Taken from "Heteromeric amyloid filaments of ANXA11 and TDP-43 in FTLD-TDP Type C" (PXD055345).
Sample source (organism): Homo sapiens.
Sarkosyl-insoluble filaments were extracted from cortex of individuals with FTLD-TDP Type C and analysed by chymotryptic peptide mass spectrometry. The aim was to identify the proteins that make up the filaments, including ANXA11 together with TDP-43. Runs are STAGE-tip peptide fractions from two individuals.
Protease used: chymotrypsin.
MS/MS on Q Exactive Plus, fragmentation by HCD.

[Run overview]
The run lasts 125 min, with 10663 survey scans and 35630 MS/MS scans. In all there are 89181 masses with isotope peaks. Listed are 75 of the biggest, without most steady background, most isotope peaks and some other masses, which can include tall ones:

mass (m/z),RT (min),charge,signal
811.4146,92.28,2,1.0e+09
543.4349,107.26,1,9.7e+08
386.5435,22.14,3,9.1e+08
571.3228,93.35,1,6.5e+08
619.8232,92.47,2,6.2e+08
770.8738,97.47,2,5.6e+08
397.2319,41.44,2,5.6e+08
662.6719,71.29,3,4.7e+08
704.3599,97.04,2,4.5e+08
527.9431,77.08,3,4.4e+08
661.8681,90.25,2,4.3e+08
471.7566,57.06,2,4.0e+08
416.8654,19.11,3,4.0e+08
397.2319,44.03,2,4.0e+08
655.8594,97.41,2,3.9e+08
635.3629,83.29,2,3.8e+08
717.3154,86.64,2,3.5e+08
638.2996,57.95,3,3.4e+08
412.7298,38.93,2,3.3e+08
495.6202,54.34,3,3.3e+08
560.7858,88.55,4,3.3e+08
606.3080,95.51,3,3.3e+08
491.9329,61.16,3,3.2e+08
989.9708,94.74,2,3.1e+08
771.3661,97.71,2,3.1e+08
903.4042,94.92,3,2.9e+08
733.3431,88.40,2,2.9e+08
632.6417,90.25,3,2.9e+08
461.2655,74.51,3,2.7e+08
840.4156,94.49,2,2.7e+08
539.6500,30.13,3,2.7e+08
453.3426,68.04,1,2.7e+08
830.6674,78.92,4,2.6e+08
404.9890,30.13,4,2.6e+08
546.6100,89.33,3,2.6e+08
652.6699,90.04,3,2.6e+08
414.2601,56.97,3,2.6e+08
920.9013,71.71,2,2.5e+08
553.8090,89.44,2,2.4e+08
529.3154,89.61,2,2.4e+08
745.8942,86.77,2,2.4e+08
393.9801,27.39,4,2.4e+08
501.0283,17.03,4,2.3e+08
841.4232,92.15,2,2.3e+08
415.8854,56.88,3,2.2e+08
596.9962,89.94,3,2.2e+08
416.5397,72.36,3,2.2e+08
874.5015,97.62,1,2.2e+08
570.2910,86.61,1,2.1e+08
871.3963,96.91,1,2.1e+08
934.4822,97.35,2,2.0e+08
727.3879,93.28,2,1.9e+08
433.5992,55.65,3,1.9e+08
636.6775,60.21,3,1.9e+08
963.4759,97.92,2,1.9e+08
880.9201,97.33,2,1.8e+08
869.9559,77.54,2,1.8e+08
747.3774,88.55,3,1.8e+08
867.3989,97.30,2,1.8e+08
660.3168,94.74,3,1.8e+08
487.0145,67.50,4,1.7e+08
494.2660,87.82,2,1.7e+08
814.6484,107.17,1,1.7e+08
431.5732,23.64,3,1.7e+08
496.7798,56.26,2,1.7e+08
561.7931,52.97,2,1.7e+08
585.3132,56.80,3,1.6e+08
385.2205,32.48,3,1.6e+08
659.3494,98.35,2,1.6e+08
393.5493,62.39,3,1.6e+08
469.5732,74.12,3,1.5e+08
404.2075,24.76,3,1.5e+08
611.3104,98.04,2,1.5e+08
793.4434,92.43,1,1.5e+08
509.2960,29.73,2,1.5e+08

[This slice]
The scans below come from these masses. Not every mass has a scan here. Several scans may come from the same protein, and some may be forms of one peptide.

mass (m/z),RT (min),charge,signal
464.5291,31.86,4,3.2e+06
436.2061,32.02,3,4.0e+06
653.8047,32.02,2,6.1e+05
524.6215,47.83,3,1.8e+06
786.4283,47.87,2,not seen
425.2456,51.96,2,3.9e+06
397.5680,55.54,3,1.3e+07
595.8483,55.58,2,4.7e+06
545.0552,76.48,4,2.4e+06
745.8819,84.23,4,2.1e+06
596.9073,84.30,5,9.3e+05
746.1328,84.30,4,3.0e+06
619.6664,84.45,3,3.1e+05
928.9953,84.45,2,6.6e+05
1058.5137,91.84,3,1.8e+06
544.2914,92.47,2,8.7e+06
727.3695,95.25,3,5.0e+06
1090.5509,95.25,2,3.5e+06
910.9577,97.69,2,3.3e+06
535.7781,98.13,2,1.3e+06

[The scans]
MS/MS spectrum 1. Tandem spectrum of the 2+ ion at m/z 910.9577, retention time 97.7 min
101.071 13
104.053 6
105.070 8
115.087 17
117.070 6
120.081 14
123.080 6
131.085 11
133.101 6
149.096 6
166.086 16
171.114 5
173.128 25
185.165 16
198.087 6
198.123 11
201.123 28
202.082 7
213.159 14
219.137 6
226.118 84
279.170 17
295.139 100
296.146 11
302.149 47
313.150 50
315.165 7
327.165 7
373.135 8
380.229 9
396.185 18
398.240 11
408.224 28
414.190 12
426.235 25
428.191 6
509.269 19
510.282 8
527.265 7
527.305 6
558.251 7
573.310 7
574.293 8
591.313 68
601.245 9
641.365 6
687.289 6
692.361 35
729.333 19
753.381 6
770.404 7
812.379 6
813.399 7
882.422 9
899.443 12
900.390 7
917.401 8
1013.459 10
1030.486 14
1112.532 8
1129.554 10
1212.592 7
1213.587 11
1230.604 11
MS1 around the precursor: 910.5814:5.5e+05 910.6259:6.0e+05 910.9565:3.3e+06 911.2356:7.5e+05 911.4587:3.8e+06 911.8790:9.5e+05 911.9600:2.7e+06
Interpretation: LVSNLNEEMVTPQSLF (confidence 0.99)
Source protein: Polypyrimidine tract-binding protein 2 (PTBP2, Q9UKA9)
Ion assignments: 101.071 -> imm. Q, 104.053 -> imm. M, 120.081 -> imm. F, 166.086 -> y1, 185.165 -> a2, 213.159 -> b2, 279.170 -> y2, 295.139 -> internal PQS-H2O, 313.150 -> internal PQS, 315.165 -> internal SNL, 327.165 -> internal TPQ, 373.135 -> internal NEE, 426.235 -> internal VTPQ, 591.313 -> y5, 641.365 -> b6, 692.361 -> y6, 753.381 -> b7-NH3, 770.404 -> b7, 882.422 -> b8-NH3, 899.443 -> b8, 1013.459 -> b9-NH3, 1030.486 -> b9, 1112.532 -> b10-NH3, 1129.554 -> b10, 1212.592 -> b11-H2O, 1213.587 -> b11-H2O isotope, 1230.604 -> b11

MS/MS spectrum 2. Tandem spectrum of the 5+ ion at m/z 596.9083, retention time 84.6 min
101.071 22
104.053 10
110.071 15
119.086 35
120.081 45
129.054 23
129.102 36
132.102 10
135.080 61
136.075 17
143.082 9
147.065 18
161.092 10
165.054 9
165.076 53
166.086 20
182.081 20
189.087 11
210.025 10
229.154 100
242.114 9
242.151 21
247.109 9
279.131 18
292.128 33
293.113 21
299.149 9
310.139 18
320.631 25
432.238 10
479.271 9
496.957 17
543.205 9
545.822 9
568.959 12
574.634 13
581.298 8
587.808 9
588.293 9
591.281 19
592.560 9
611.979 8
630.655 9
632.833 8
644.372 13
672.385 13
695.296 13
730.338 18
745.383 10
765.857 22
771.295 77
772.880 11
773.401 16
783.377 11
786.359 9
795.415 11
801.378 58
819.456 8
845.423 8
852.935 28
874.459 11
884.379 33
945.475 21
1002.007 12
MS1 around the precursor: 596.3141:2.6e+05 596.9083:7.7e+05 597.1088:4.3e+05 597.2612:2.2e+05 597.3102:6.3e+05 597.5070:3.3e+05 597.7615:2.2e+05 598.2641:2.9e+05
Interpretation: SKHQTVQLPREGLDDQGLTKDFGNSPL (confidence 0.90)
Source protein: Polypyrimidine tract-binding protein 2 (PTBP2, Q9UKA9)
Ion assignments: 101.071 -> imm. Q, 110.071 -> imm. H, 120.081 -> imm. F, 132.102 -> y1, 161.092 -> b4^3+, 229.154 -> y2, 568.959 -> b15^3+, 630.655 -> b17^3+, 795.415 -> b14^2+, 801.378 -> y15-H2O^2+, 852.935 -> b15^2+, 945.475 -> b17^2+, 1002.007 -> b18^2+
Probable second peptide in the scan: MC[+57.0215]GPPPMIQY, 2+, precursor 597.26. Ions: 182.081 -> y1, 310.139 -> y2, 543.205 -> b5, 771.295 -> b7, 845.423 -> y7, 884.379 -> b8

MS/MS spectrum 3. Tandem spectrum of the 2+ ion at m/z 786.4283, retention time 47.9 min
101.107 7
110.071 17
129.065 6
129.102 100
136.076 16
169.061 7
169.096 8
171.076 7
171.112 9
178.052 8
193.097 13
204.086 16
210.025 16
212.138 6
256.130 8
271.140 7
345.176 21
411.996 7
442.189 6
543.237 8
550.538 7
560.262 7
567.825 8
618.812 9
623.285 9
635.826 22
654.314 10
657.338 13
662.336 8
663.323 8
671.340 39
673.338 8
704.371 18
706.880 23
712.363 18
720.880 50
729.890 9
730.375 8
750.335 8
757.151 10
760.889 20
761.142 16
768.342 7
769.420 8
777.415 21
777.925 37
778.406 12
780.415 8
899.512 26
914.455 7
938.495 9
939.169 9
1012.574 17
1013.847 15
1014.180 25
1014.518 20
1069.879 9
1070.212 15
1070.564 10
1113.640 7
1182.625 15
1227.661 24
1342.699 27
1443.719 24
Interpretation: KTDNTLNQRAQAVL (confidence 0.99)
Source protein: Polypyrimidine tract-binding protein 2 (PTBP2, Q9UKA9)
Ion assignments: 101.107 -> a1, 212.138 -> b2-H2O, 271.140 -> internal AQA, 345.176 -> b3, 442.189 -> b4-NH3, 543.237 -> b5-NH3, 560.262 -> b5, 635.826 -> b11^2+, 662.336 -> b12-H2O^2+, 671.340 -> b12^2+, 673.338 -> b6, 712.363 -> b13-NH3^2+, 720.880 -> b13^2+, 777.415 -> prec-H2O^2+, 777.925 -> prec-NH3^2+, 899.512 -> y8, 1012.574 -> y9, 1113.640 -> y10, 1227.661 -> y11, 1342.699 -> y12, 1443.719 -> y13

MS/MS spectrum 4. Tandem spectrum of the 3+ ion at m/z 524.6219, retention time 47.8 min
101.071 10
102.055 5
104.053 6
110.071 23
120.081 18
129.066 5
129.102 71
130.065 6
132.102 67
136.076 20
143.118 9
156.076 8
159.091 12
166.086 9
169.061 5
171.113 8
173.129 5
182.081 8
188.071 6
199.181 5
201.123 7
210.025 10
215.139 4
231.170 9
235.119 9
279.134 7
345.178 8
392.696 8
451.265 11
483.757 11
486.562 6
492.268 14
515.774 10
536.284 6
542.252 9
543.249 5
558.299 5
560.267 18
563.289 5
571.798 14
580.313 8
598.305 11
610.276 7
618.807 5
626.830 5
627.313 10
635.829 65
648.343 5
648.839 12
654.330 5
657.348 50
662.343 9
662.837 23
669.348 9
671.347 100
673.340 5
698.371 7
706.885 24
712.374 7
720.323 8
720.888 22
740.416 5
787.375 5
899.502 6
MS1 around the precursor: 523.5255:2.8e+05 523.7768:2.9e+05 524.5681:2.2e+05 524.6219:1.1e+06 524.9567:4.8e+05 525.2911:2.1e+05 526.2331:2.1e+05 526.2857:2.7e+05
Same neutral mass as scan 3, in a different charge state and at about the same time. The peaks in common include that scan's b3, b5, b11^2+, b12^2+, b13^2+ and y8.
Interpretation: KTDNTLNQRAQAVL (confidence 0.99)
Source protein: Polypyrimidine tract-binding protein 2 (PTBP2, Q9UKA9)
Ion assignments: 101.071 -> imm. Q, 132.102 -> y1, 143.118 -> internal AV-CO, 171.113 -> internal AV, 215.139 -> internal TL, 231.170 -> y2, 345.178 -> b3, 536.284 -> b9^2+, 542.252 -> b5-H2O, 560.267 -> b5, 563.289 -> b10-NH3^2+, 571.798 -> b10^2+, 626.830 -> b11-H2O^2+, 627.313 -> b11-NH3^2+, 635.829 -> b11^2+, 662.343 -> b12-H2O^2+, 662.837 -> b12-NH3^2+, 671.347 -> b12^2+, 712.374 -> b13-NH3^2+, 720.888 -> b13^2+, 899.502 -> y8

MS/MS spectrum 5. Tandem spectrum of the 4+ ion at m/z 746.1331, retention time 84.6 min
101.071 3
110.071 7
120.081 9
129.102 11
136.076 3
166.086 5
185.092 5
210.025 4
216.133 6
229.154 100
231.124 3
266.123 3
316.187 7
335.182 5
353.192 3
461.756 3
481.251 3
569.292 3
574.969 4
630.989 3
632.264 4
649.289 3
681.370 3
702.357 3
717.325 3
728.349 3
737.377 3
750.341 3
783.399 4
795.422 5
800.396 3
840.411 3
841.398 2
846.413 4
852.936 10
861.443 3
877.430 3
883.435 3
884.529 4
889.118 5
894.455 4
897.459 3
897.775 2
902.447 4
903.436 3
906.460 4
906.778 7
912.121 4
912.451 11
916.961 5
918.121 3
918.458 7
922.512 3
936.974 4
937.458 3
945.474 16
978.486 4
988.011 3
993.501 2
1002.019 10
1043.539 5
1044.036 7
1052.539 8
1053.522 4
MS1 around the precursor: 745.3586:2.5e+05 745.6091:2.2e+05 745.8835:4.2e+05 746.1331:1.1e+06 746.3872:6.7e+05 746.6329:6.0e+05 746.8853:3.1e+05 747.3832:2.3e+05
Interpretation: SKHQTVQLPREGLDDQGLTKDFGNSPL picked at isotope +1 (confidence 0.99)
Source protein: Polypyrimidine tract-binding protein 2 (PTBP2, Q9UKA9)
Ion assignments: 101.071 -> imm. Q, 110.071 -> imm. H, 120.081 -> imm. F, 185.092 -> internal SP, 216.133 -> b2, 229.154 -> y2, 266.123 -> internal HQ, 316.187 -> y3, 335.182 -> b3-H2O, 353.192 -> b3, 461.756 -> b8^2+, 481.251 -> b4, 681.370 -> b6, 795.422 -> b14^2+, 852.936 -> b15^2+, 877.430 -> y8, 889.118 -> b24^3+, 903.436 -> y17^2+, 916.961 -> b16^2+, 918.121 -> b25^3+, 918.458 -> b25^3+ isotope, 922.512 -> b8, 945.474 -> b17^2+, 978.486 -> y9, 993.501 -> b18-NH3^2+, 1002.019 -> b18^2+, 1043.539 -> b19-H2O^2+, 1044.036 -> b19-NH3^2+, 1052.539 -> b19^2+

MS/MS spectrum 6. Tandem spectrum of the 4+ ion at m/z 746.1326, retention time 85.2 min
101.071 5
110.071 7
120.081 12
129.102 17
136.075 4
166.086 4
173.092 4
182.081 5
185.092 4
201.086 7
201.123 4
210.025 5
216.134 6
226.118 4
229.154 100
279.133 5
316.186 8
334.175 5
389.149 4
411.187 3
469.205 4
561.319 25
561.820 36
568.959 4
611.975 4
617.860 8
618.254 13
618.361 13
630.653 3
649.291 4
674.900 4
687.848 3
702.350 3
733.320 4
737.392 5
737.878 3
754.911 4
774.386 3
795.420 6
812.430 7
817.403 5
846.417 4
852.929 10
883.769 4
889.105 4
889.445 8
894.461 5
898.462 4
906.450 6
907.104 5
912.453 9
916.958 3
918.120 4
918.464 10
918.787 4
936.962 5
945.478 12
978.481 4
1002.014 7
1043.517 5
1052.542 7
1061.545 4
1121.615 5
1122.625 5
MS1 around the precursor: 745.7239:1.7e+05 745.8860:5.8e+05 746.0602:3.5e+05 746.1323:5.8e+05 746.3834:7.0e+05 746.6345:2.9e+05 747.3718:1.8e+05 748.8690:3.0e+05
Interpretation: SKHQTVQLPREGLDDQGLTKDFGNSPL picked at isotope +1 (confidence 0.90)
Source protein: Polypyrimidine tract-binding protein 2 (PTBP2, Q9UKA9)
Ion assignments: 101.071 -> imm. Q, 110.071 -> imm. H, 120.081 -> imm. F, 185.092 -> internal SP, 201.123 -> internal TV, 216.134 -> b2, 229.154 -> y2, 316.186 -> y3, 568.959 -> b15^3+, 630.653 -> b17^3+, 795.420 -> b14^2+, 852.929 -> b15^2+, 889.105 -> b24^3+, 889.445 -> b24^3+ isotope, 916.958 -> b16^2+, 918.120 -> b25^3+, 936.962 -> b17-NH3^2+, 945.478 -> b17^2+, 978.481 -> y9, 1002.014 -> b18^2+, 1043.517 -> b19-H2O^2+, 1052.542 -> b19^2+

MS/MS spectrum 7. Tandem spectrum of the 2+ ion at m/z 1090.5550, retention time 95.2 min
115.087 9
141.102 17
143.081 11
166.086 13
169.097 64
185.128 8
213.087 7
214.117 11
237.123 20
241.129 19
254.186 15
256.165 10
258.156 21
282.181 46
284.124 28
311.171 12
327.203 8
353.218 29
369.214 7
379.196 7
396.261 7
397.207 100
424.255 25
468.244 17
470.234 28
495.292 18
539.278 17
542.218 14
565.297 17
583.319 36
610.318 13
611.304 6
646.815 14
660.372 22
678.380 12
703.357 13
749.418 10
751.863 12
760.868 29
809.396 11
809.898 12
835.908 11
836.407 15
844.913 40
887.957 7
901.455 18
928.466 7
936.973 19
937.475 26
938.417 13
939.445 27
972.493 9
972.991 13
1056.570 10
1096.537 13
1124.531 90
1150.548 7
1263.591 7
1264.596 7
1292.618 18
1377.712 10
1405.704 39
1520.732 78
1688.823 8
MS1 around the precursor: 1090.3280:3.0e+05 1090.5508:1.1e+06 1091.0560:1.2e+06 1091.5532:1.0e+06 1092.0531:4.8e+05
Interpretation: TRPDLPSGDGQPALDPAIAAAF (confidence 0.99)
Source protein: Polypyrimidine tract-binding protein 2 (PTBP2, Q9UKA9)
Ion assignments: 115.087 -> internal AA-CO, 141.102 -> internal PA-CO, 143.081 -> internal AA, 166.086 -> y1, 169.097 -> internal PA, 185.128 -> internal AL, 213.087 -> internal PD, 214.117 -> internal AAA, 237.123 -> y2, 241.129 -> b2-NH3, 256.165 -> internal AIA, 258.156 -> b2, 282.181 -> internal PAL, 284.124 -> internal DPA, 327.203 -> internal AIAA, 353.218 -> internal PAIA, 379.196 -> y4, 397.207 -> internal PALD, 424.255 -> internal PAIAA, 470.234 -> b4, 495.292 -> internal PAIAAA, 542.218 -> internal PSGDGQ, 565.297 -> internal PALDPA, 583.319 -> b5, 646.815 -> b13^2+, 660.372 -> y7, 703.357 -> b14^2+, 751.863 -> b15-H2O^2+, 760.868 -> b15^2+, 809.396 -> b16^2+, 809.898 -> b16^2+ isotope, 835.908 -> b17-H2O^2+, 836.407 -> b17-NH3^2+, 844.913 -> b17^2+, 901.455 -> b18^2+, 928.466 -> b19-NH3^2+, 936.973 -> b19^2+, 937.475 -> b19^2+ isotope, 939.445 -> b9, 972.493 -> b20^2+, 972.991 -> b20^2+ isotope, 1056.570 -> y11, 1096.537 -> a11, 1124.531 -> b11, 1292.618 -> b13, 1377.712 -> a14, 1405.704 -> b14, 1520.732 -> b15, 1688.823 -> b17

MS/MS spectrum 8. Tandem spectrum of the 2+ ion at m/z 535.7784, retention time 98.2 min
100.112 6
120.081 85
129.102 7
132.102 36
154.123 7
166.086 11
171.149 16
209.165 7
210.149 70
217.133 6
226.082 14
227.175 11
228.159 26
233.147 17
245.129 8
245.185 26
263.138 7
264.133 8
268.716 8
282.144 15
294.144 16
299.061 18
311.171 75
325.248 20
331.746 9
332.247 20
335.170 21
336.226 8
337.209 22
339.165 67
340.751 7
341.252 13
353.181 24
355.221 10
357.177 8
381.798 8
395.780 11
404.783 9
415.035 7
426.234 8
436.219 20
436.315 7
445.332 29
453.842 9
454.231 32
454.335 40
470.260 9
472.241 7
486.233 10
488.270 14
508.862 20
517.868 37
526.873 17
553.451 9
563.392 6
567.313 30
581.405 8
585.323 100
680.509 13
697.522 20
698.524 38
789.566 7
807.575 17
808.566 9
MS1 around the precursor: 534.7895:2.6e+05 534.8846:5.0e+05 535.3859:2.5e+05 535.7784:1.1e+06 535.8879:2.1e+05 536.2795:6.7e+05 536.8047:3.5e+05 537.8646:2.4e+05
Interpretation: [-17.0265]-QNIFPPSATL (confidence 0.99)
Source protein: Polypyrimidine tract-binding protein 2 (PTBP2, Q9UKA9) (or a close relative)
Ion assignments: 120.081 -> imm. F, 132.102 -> y1, 226.082 -> b2, 233.147 -> y2, 264.133 -> internal PPS-H2O, 282.144 -> internal PPS, 311.171 -> a3, 339.165 -> b3, 353.181 -> internal PPSA, 357.177 -> internal PSAT, 454.231 -> internal PPSAT, 470.260 -> y5-H2O, 486.233 -> b4, 488.270 -> y5, 567.313 -> y6-H2O, 585.323 -> y6

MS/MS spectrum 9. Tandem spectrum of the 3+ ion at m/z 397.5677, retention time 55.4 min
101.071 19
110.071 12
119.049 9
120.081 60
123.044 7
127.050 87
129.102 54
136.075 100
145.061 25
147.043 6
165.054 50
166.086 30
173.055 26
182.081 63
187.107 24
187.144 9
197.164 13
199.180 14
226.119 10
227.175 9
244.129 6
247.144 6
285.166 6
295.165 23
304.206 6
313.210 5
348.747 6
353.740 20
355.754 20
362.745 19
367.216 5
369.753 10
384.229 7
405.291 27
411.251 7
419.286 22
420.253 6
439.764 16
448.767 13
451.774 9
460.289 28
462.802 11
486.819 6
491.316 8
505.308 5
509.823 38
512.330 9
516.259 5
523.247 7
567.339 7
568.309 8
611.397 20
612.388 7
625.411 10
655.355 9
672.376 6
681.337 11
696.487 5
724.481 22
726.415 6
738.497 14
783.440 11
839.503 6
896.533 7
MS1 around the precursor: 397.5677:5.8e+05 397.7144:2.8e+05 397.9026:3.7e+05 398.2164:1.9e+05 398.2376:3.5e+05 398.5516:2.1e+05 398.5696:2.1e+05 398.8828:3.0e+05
Interpretation: GDVQRVKILY (confidence 0.99)
Source protein: Polypyrimidine tract-binding protein 2 (PTBP2, Q9UKA9)
Ion assignments: 101.071 -> imm. Q, 136.075 -> imm. Y, 145.061 -> a2, 173.055 -> b2, 182.081 -> y1, 244.129 -> a3, 295.165 -> y2, 439.764 -> b8-H2O^2+, 448.767 -> b8^2+, 451.774 -> y7-NH3^2+, 460.289 -> y7^2+, 505.308 -> b9^2+, 509.823 -> y8^2+, 512.330 -> internal QRVK, 567.339 -> y9^2+, 655.355 -> b6, 783.440 -> b7, 896.533 -> b8

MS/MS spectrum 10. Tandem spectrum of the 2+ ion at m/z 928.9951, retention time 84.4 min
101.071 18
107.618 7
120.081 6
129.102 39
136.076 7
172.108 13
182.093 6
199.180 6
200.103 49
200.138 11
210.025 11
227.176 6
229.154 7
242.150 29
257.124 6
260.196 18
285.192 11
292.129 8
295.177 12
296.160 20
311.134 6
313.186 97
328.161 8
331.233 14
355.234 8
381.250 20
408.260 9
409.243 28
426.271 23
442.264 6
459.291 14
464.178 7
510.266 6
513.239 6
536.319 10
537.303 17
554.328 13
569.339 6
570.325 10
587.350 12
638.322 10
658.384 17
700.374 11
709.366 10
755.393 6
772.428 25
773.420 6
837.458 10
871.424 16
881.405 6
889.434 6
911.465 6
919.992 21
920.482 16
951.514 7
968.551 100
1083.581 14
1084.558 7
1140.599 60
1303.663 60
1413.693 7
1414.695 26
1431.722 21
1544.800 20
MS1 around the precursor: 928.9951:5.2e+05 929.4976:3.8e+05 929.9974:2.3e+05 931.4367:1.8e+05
Interpretation: QALLQYGDPVNAQQAKL (confidence 0.99)
Source protein: Polypyrimidine tract-binding protein 2 (PTBP2, Q9UKA9)
Ion assignments: 101.071 -> a1, 136.076 -> imm. Y, 172.108 -> a2, 182.093 -> b2-H2O, 199.180 -> internal LL-CO, 200.103 -> b2, 200.138 -> internal AK, 227.176 -> internal LL, 242.150 -> internal LQ, 257.124 -> internal QQ, 260.196 -> y2, 285.192 -> a3, 292.129 -> internal QY, 295.177 -> b3-H2O, 296.160 -> b3-NH3, 313.186 -> b3, 328.161 -> internal AQQ, 331.233 -> y3, 355.234 -> internal LLQ, 408.260 -> b4-H2O, 409.243 -> b4-NH3, 426.271 -> b4, 442.264 -> y4-NH3, 459.291 -> y4, 464.178 -> internal QYGD, 510.266 -> internal PVNAQ, 536.319 -> b5-H2O, 537.303 -> b5-NH3, 554.328 -> b5, 570.325 -> y5-NH3, 587.350 -> y5, 638.322 -> internal PVNAQQ, 658.384 -> y6, 772.428 -> y7, 871.424 -> b8-H2O, 889.434 -> b8, 919.992 -> prec-H2O^2+, 920.482 -> prec-NH3^2+, 968.551 -> y9, 1083.581 -> y10, 1140.599 -> y11, 1303.663 -> y12, 1414.695 -> y13-NH3, 1431.722 -> y13, 1544.800 -> y14

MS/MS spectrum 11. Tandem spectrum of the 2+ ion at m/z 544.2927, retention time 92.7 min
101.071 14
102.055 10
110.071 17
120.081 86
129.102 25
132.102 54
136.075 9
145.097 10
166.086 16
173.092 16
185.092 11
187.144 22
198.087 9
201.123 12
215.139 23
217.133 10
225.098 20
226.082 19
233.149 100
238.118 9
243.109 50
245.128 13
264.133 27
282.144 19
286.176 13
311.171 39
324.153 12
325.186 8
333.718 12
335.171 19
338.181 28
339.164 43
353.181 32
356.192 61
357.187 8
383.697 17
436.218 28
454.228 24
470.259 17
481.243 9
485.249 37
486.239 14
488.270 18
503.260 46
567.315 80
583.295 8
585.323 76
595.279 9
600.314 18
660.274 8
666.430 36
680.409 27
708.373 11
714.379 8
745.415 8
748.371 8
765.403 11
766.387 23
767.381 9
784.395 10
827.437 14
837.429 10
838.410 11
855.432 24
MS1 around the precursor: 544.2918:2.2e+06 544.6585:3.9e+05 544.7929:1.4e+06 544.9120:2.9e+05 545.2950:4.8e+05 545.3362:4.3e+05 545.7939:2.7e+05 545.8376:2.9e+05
Compared with scan 8, the neutral mass is about 17.03 Da heavier. Recurring here: that scan's y1, y2, y5 and y6. Shifted by that mass: that scan's b2 to 243.109, b3 to 356.192, b4 to 503.260.
Interpretation: QNIFPPSATL (confidence 0.99)
Source protein: Polypyrimidine tract-binding protein 2 (PTBP2, Q9UKA9) (or a close relative)
Ion assignments: 101.071 -> a1, 120.081 -> imm. F, 132.102 -> y1, 145.097 -> internal AT-CO, 173.092 -> internal AT, 185.092 -> internal PS, 215.139 -> y2-H2O, 217.133 -> internal FP-CO, 225.098 -> b2-H2O, 226.082 -> b2-NH3, 233.149 -> y2, 243.109 -> b2, 245.128 -> internal FP, 264.133 -> internal PPS-H2O, 282.144 -> internal PPS, 286.176 -> y3-H2O, 338.181 -> b3-H2O, 339.164 -> b3-NH3, 353.181 -> internal PPSA, 356.192 -> b3, 454.228 -> internal PPSAT, 470.259 -> y5-H2O, 485.249 -> b4-H2O, 488.270 -> y5, 503.260 -> b4, 567.315 -> y6-H2O, 585.323 -> y6, 600.314 -> b5, 714.379 -> y7-H2O, 766.387 -> b7-H2O, 784.395 -> b7, 827.437 -> a8, 837.429 -> b8-H2O, 838.410 -> b8-NH3, 855.432 -> b8

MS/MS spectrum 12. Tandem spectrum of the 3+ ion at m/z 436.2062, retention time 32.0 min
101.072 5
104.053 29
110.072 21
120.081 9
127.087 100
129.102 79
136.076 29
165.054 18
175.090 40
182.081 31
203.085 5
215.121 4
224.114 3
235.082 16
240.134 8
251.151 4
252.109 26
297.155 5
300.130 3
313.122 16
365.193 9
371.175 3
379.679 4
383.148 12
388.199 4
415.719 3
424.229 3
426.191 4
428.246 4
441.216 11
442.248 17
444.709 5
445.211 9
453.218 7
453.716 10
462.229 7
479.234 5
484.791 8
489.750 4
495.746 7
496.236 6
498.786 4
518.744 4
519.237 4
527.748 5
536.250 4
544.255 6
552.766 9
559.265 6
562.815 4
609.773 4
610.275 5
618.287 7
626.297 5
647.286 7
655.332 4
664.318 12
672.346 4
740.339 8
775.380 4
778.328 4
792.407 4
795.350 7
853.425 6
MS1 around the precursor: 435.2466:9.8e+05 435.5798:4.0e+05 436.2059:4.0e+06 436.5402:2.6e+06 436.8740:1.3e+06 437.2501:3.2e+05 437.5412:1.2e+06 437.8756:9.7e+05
Interpretation: AMNHLNGQKMY (confidence 0.99)
Source protein: Polypyrimidine tract-binding protein 2 (PTBP2, Q9UKA9)
Ion assignments: 101.072 -> imm. Q, 104.053 -> imm. M, 110.072 -> imm. H, 136.076 -> imm. Y, 175.090 -> a2, 182.081 -> y1, 203.085 -> b2, 300.130 -> internal NGQ, 313.122 -> y2, 365.193 -> internal NHL, 383.148 -> internal MNH, 388.199 -> internal QKM, 441.216 -> y3, 479.234 -> internal NHLN, 495.746 -> y8^2+, 496.236 -> internal MNHL, 544.255 -> y9-NH3^2+, 552.766 -> y9^2+, 609.773 -> y10-NH3^2+, 610.275 -> y10-NH3^2+ isotope, 618.287 -> y10^2+, 626.297 -> y5, 740.339 -> y6, 853.425 -> y7

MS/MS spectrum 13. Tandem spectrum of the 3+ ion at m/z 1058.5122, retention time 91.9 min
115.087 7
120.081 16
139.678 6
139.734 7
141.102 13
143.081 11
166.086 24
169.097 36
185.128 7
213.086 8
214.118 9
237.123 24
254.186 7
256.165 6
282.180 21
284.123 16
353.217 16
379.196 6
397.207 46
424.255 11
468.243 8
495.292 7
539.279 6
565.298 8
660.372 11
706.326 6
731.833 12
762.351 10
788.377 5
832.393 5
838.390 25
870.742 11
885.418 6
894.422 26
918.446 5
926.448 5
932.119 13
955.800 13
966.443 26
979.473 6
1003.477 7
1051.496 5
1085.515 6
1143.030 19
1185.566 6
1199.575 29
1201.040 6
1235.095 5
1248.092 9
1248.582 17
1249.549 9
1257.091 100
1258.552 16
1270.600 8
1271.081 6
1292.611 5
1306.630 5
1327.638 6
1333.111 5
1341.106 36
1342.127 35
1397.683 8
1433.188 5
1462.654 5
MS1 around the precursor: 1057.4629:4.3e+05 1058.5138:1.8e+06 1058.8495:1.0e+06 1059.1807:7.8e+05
Interpretation: NNDKSRDYTRPDLPSGDGQPALDPAIAAAF picked at isotope +1 (confidence 0.90)
Source protein: Polypyrimidine tract-binding protein 2 (PTBP2, Q9UKA9)
Ion assignments: 115.087 -> internal AA-CO, 120.081 -> imm. F, 141.102 -> internal PA-CO, 143.081 -> internal AA, 166.086 -> y1, 169.097 -> internal PA, 185.128 -> internal AL, 213.086 -> internal PD, 214.118 -> internal AAA, 237.123 -> y2, 256.165 -> internal AIA, 282.180 -> internal PAL, 284.123 -> internal DPA, 353.217 -> internal PAIA, 379.196 -> y4, 397.207 -> internal PALD, 424.255 -> internal PAIAA, 495.292 -> internal PAIAAA, 565.298 -> internal PALDPA, 660.372 -> y7, 731.833 -> b12^2+, 788.377 -> b13^2+, 966.443 -> b17^2+, 1143.030 -> b21^2+, 1199.575 -> b22^2+, 1248.092 -> b23-H2O^2+, 1248.582 -> b23-NH3^2+, 1257.091 -> b23^2+, 1341.106 -> b25^2+, 1397.683 -> b26^2+, 1433.188 -> b27^2+, 1462.654 -> b12

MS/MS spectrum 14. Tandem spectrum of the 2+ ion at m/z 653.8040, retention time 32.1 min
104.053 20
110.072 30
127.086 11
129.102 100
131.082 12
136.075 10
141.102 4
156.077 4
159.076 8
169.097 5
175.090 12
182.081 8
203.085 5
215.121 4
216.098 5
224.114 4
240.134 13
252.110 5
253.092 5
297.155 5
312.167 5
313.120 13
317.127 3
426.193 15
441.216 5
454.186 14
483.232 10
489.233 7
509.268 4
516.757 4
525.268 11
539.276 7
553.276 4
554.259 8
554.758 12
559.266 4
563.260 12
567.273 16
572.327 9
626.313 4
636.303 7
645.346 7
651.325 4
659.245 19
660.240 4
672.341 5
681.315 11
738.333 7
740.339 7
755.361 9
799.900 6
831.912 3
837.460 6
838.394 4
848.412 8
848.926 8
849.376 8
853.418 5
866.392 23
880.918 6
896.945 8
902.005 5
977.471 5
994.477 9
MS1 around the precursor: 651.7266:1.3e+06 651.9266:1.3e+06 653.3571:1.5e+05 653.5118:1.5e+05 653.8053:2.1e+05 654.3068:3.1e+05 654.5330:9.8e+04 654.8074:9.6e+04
The same neutral mass as scan 12, at another charge and at about the same time. The peaks in common include that scan's b2, y1, y2, y3, y6 and y7.
Interpretation: AMNHLNGQKMY (confidence 0.99)
Source protein: Polypyrimidine tract-binding protein 2 (PTBP2, Q9UKA9)
Ion assignments: 104.053 -> imm. M, 110.072 -> imm. H, 136.075 -> imm. Y, 175.090 -> a2, 182.081 -> y1, 203.085 -> b2, 224.114 -> internal NH-CO, 252.110 -> internal NH, 313.120 -> y2, 317.127 -> b3, 426.193 -> a4, 441.216 -> y3, 454.186 -> b4, 489.233 -> b9-NH3^2+, 539.276 -> a5, 554.259 -> b10-H2O^2+, 554.758 -> b10-NH3^2+, 567.273 -> b5, 681.315 -> b6, 738.333 -> b7, 740.339 -> y6, 838.394 -> a8, 853.418 -> y7, 866.392 -> b8, 977.471 -> b9-NH3

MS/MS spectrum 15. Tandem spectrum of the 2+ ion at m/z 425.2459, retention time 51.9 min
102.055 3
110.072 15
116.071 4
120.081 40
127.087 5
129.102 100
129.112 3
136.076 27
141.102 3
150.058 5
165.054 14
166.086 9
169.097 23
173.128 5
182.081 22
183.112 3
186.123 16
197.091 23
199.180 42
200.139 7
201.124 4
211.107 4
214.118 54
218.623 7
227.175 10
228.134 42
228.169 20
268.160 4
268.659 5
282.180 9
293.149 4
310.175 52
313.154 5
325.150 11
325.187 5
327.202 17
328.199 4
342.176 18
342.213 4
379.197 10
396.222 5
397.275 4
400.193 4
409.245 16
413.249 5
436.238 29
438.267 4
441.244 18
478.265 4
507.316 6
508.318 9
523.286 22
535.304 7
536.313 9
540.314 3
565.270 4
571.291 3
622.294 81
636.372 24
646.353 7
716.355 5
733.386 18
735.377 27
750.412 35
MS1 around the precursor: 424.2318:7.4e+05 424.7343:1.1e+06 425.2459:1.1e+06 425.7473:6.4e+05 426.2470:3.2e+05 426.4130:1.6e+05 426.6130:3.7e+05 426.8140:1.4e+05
Interpretation: VNLNVKY (confidence 0.99)
Source protein: Polypyrimidine tract-binding protein 2 (PTBP2, Q9UKA9)
Ion assignments: 136.076 -> imm. Y, 182.081 -> y1, 186.123 -> a2, 197.091 -> b2-NH3, 214.118 -> b2, 293.149 -> y2-NH3, 310.175 -> y2, 327.202 -> b3, 342.176 -> internal NLN, 342.213 -> internal NVK, 409.245 -> y3, 413.249 -> a4, 441.244 -> b4, 523.286 -> y4, 540.314 -> b5, 636.372 -> y5, 733.386 -> y6-NH3, 750.412 -> y6

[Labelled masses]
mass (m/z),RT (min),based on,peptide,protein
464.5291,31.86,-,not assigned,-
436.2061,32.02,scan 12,AMNHLNGQKMY,PTBP2
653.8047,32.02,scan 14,AMNHLNGQKMY,PTBP2
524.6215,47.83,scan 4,KTDNTLNQRAQAVL,PTBP2
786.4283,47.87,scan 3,KTDNTLNQRAQAVL,PTBP2
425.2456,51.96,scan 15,VNLNVKY,PTBP2
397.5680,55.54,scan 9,GDVQRVKILY,PTBP2
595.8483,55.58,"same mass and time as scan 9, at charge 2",GDVQRVKILY,PTBP2
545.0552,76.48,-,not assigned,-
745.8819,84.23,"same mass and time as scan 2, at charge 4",SKHQTVQLPREGLDDQGLTKDFGNSPL,PTBP2
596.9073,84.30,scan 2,SKHQTVQLPREGLDDQGLTKDFGNSPL,PTBP2
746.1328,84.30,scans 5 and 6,SKHQTVQLPREGLDDQGLTKDFGNSPL picked at isotope +1,PTBP2
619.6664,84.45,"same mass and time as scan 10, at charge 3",QALLQYGDPVNAQQAKL,PTBP2
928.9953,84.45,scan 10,QALLQYGDPVNAQQAKL,PTBP2
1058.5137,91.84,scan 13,NNDKSRDYTRPDLPSGDGQPALDPAIAAAF picked at isotope +1,PTBP2
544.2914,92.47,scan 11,QNIFPPSATL,PTBP2 (or a close relative)
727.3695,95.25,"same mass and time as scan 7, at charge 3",TRPDLPSGDGQPALDPAIAAAF,PTBP2
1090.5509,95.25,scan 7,TRPDLPSGDGQPALDPAIAAAF,PTBP2
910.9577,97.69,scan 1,LVSNLNEEMVTPQSLF,PTBP2
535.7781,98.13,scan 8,[-17.0265]-QNIFPPSATL,PTBP2 (or a close relative)

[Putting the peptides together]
- Scans 1, 2, 3, 4, 5, 6, 7, 8, 9, 10, 11, 12, 13, 14 and 15: 10 peptides of Polypyrimidine tract-binding protein 2 (PTBP2, Q9UKA9). These scans cover residues 137-150, 220-236, 258-294, 341-356, 363-372, 391-401, 410-436 and 448-457 of its 531 residues. 1 of the peptides could also come from a close relative.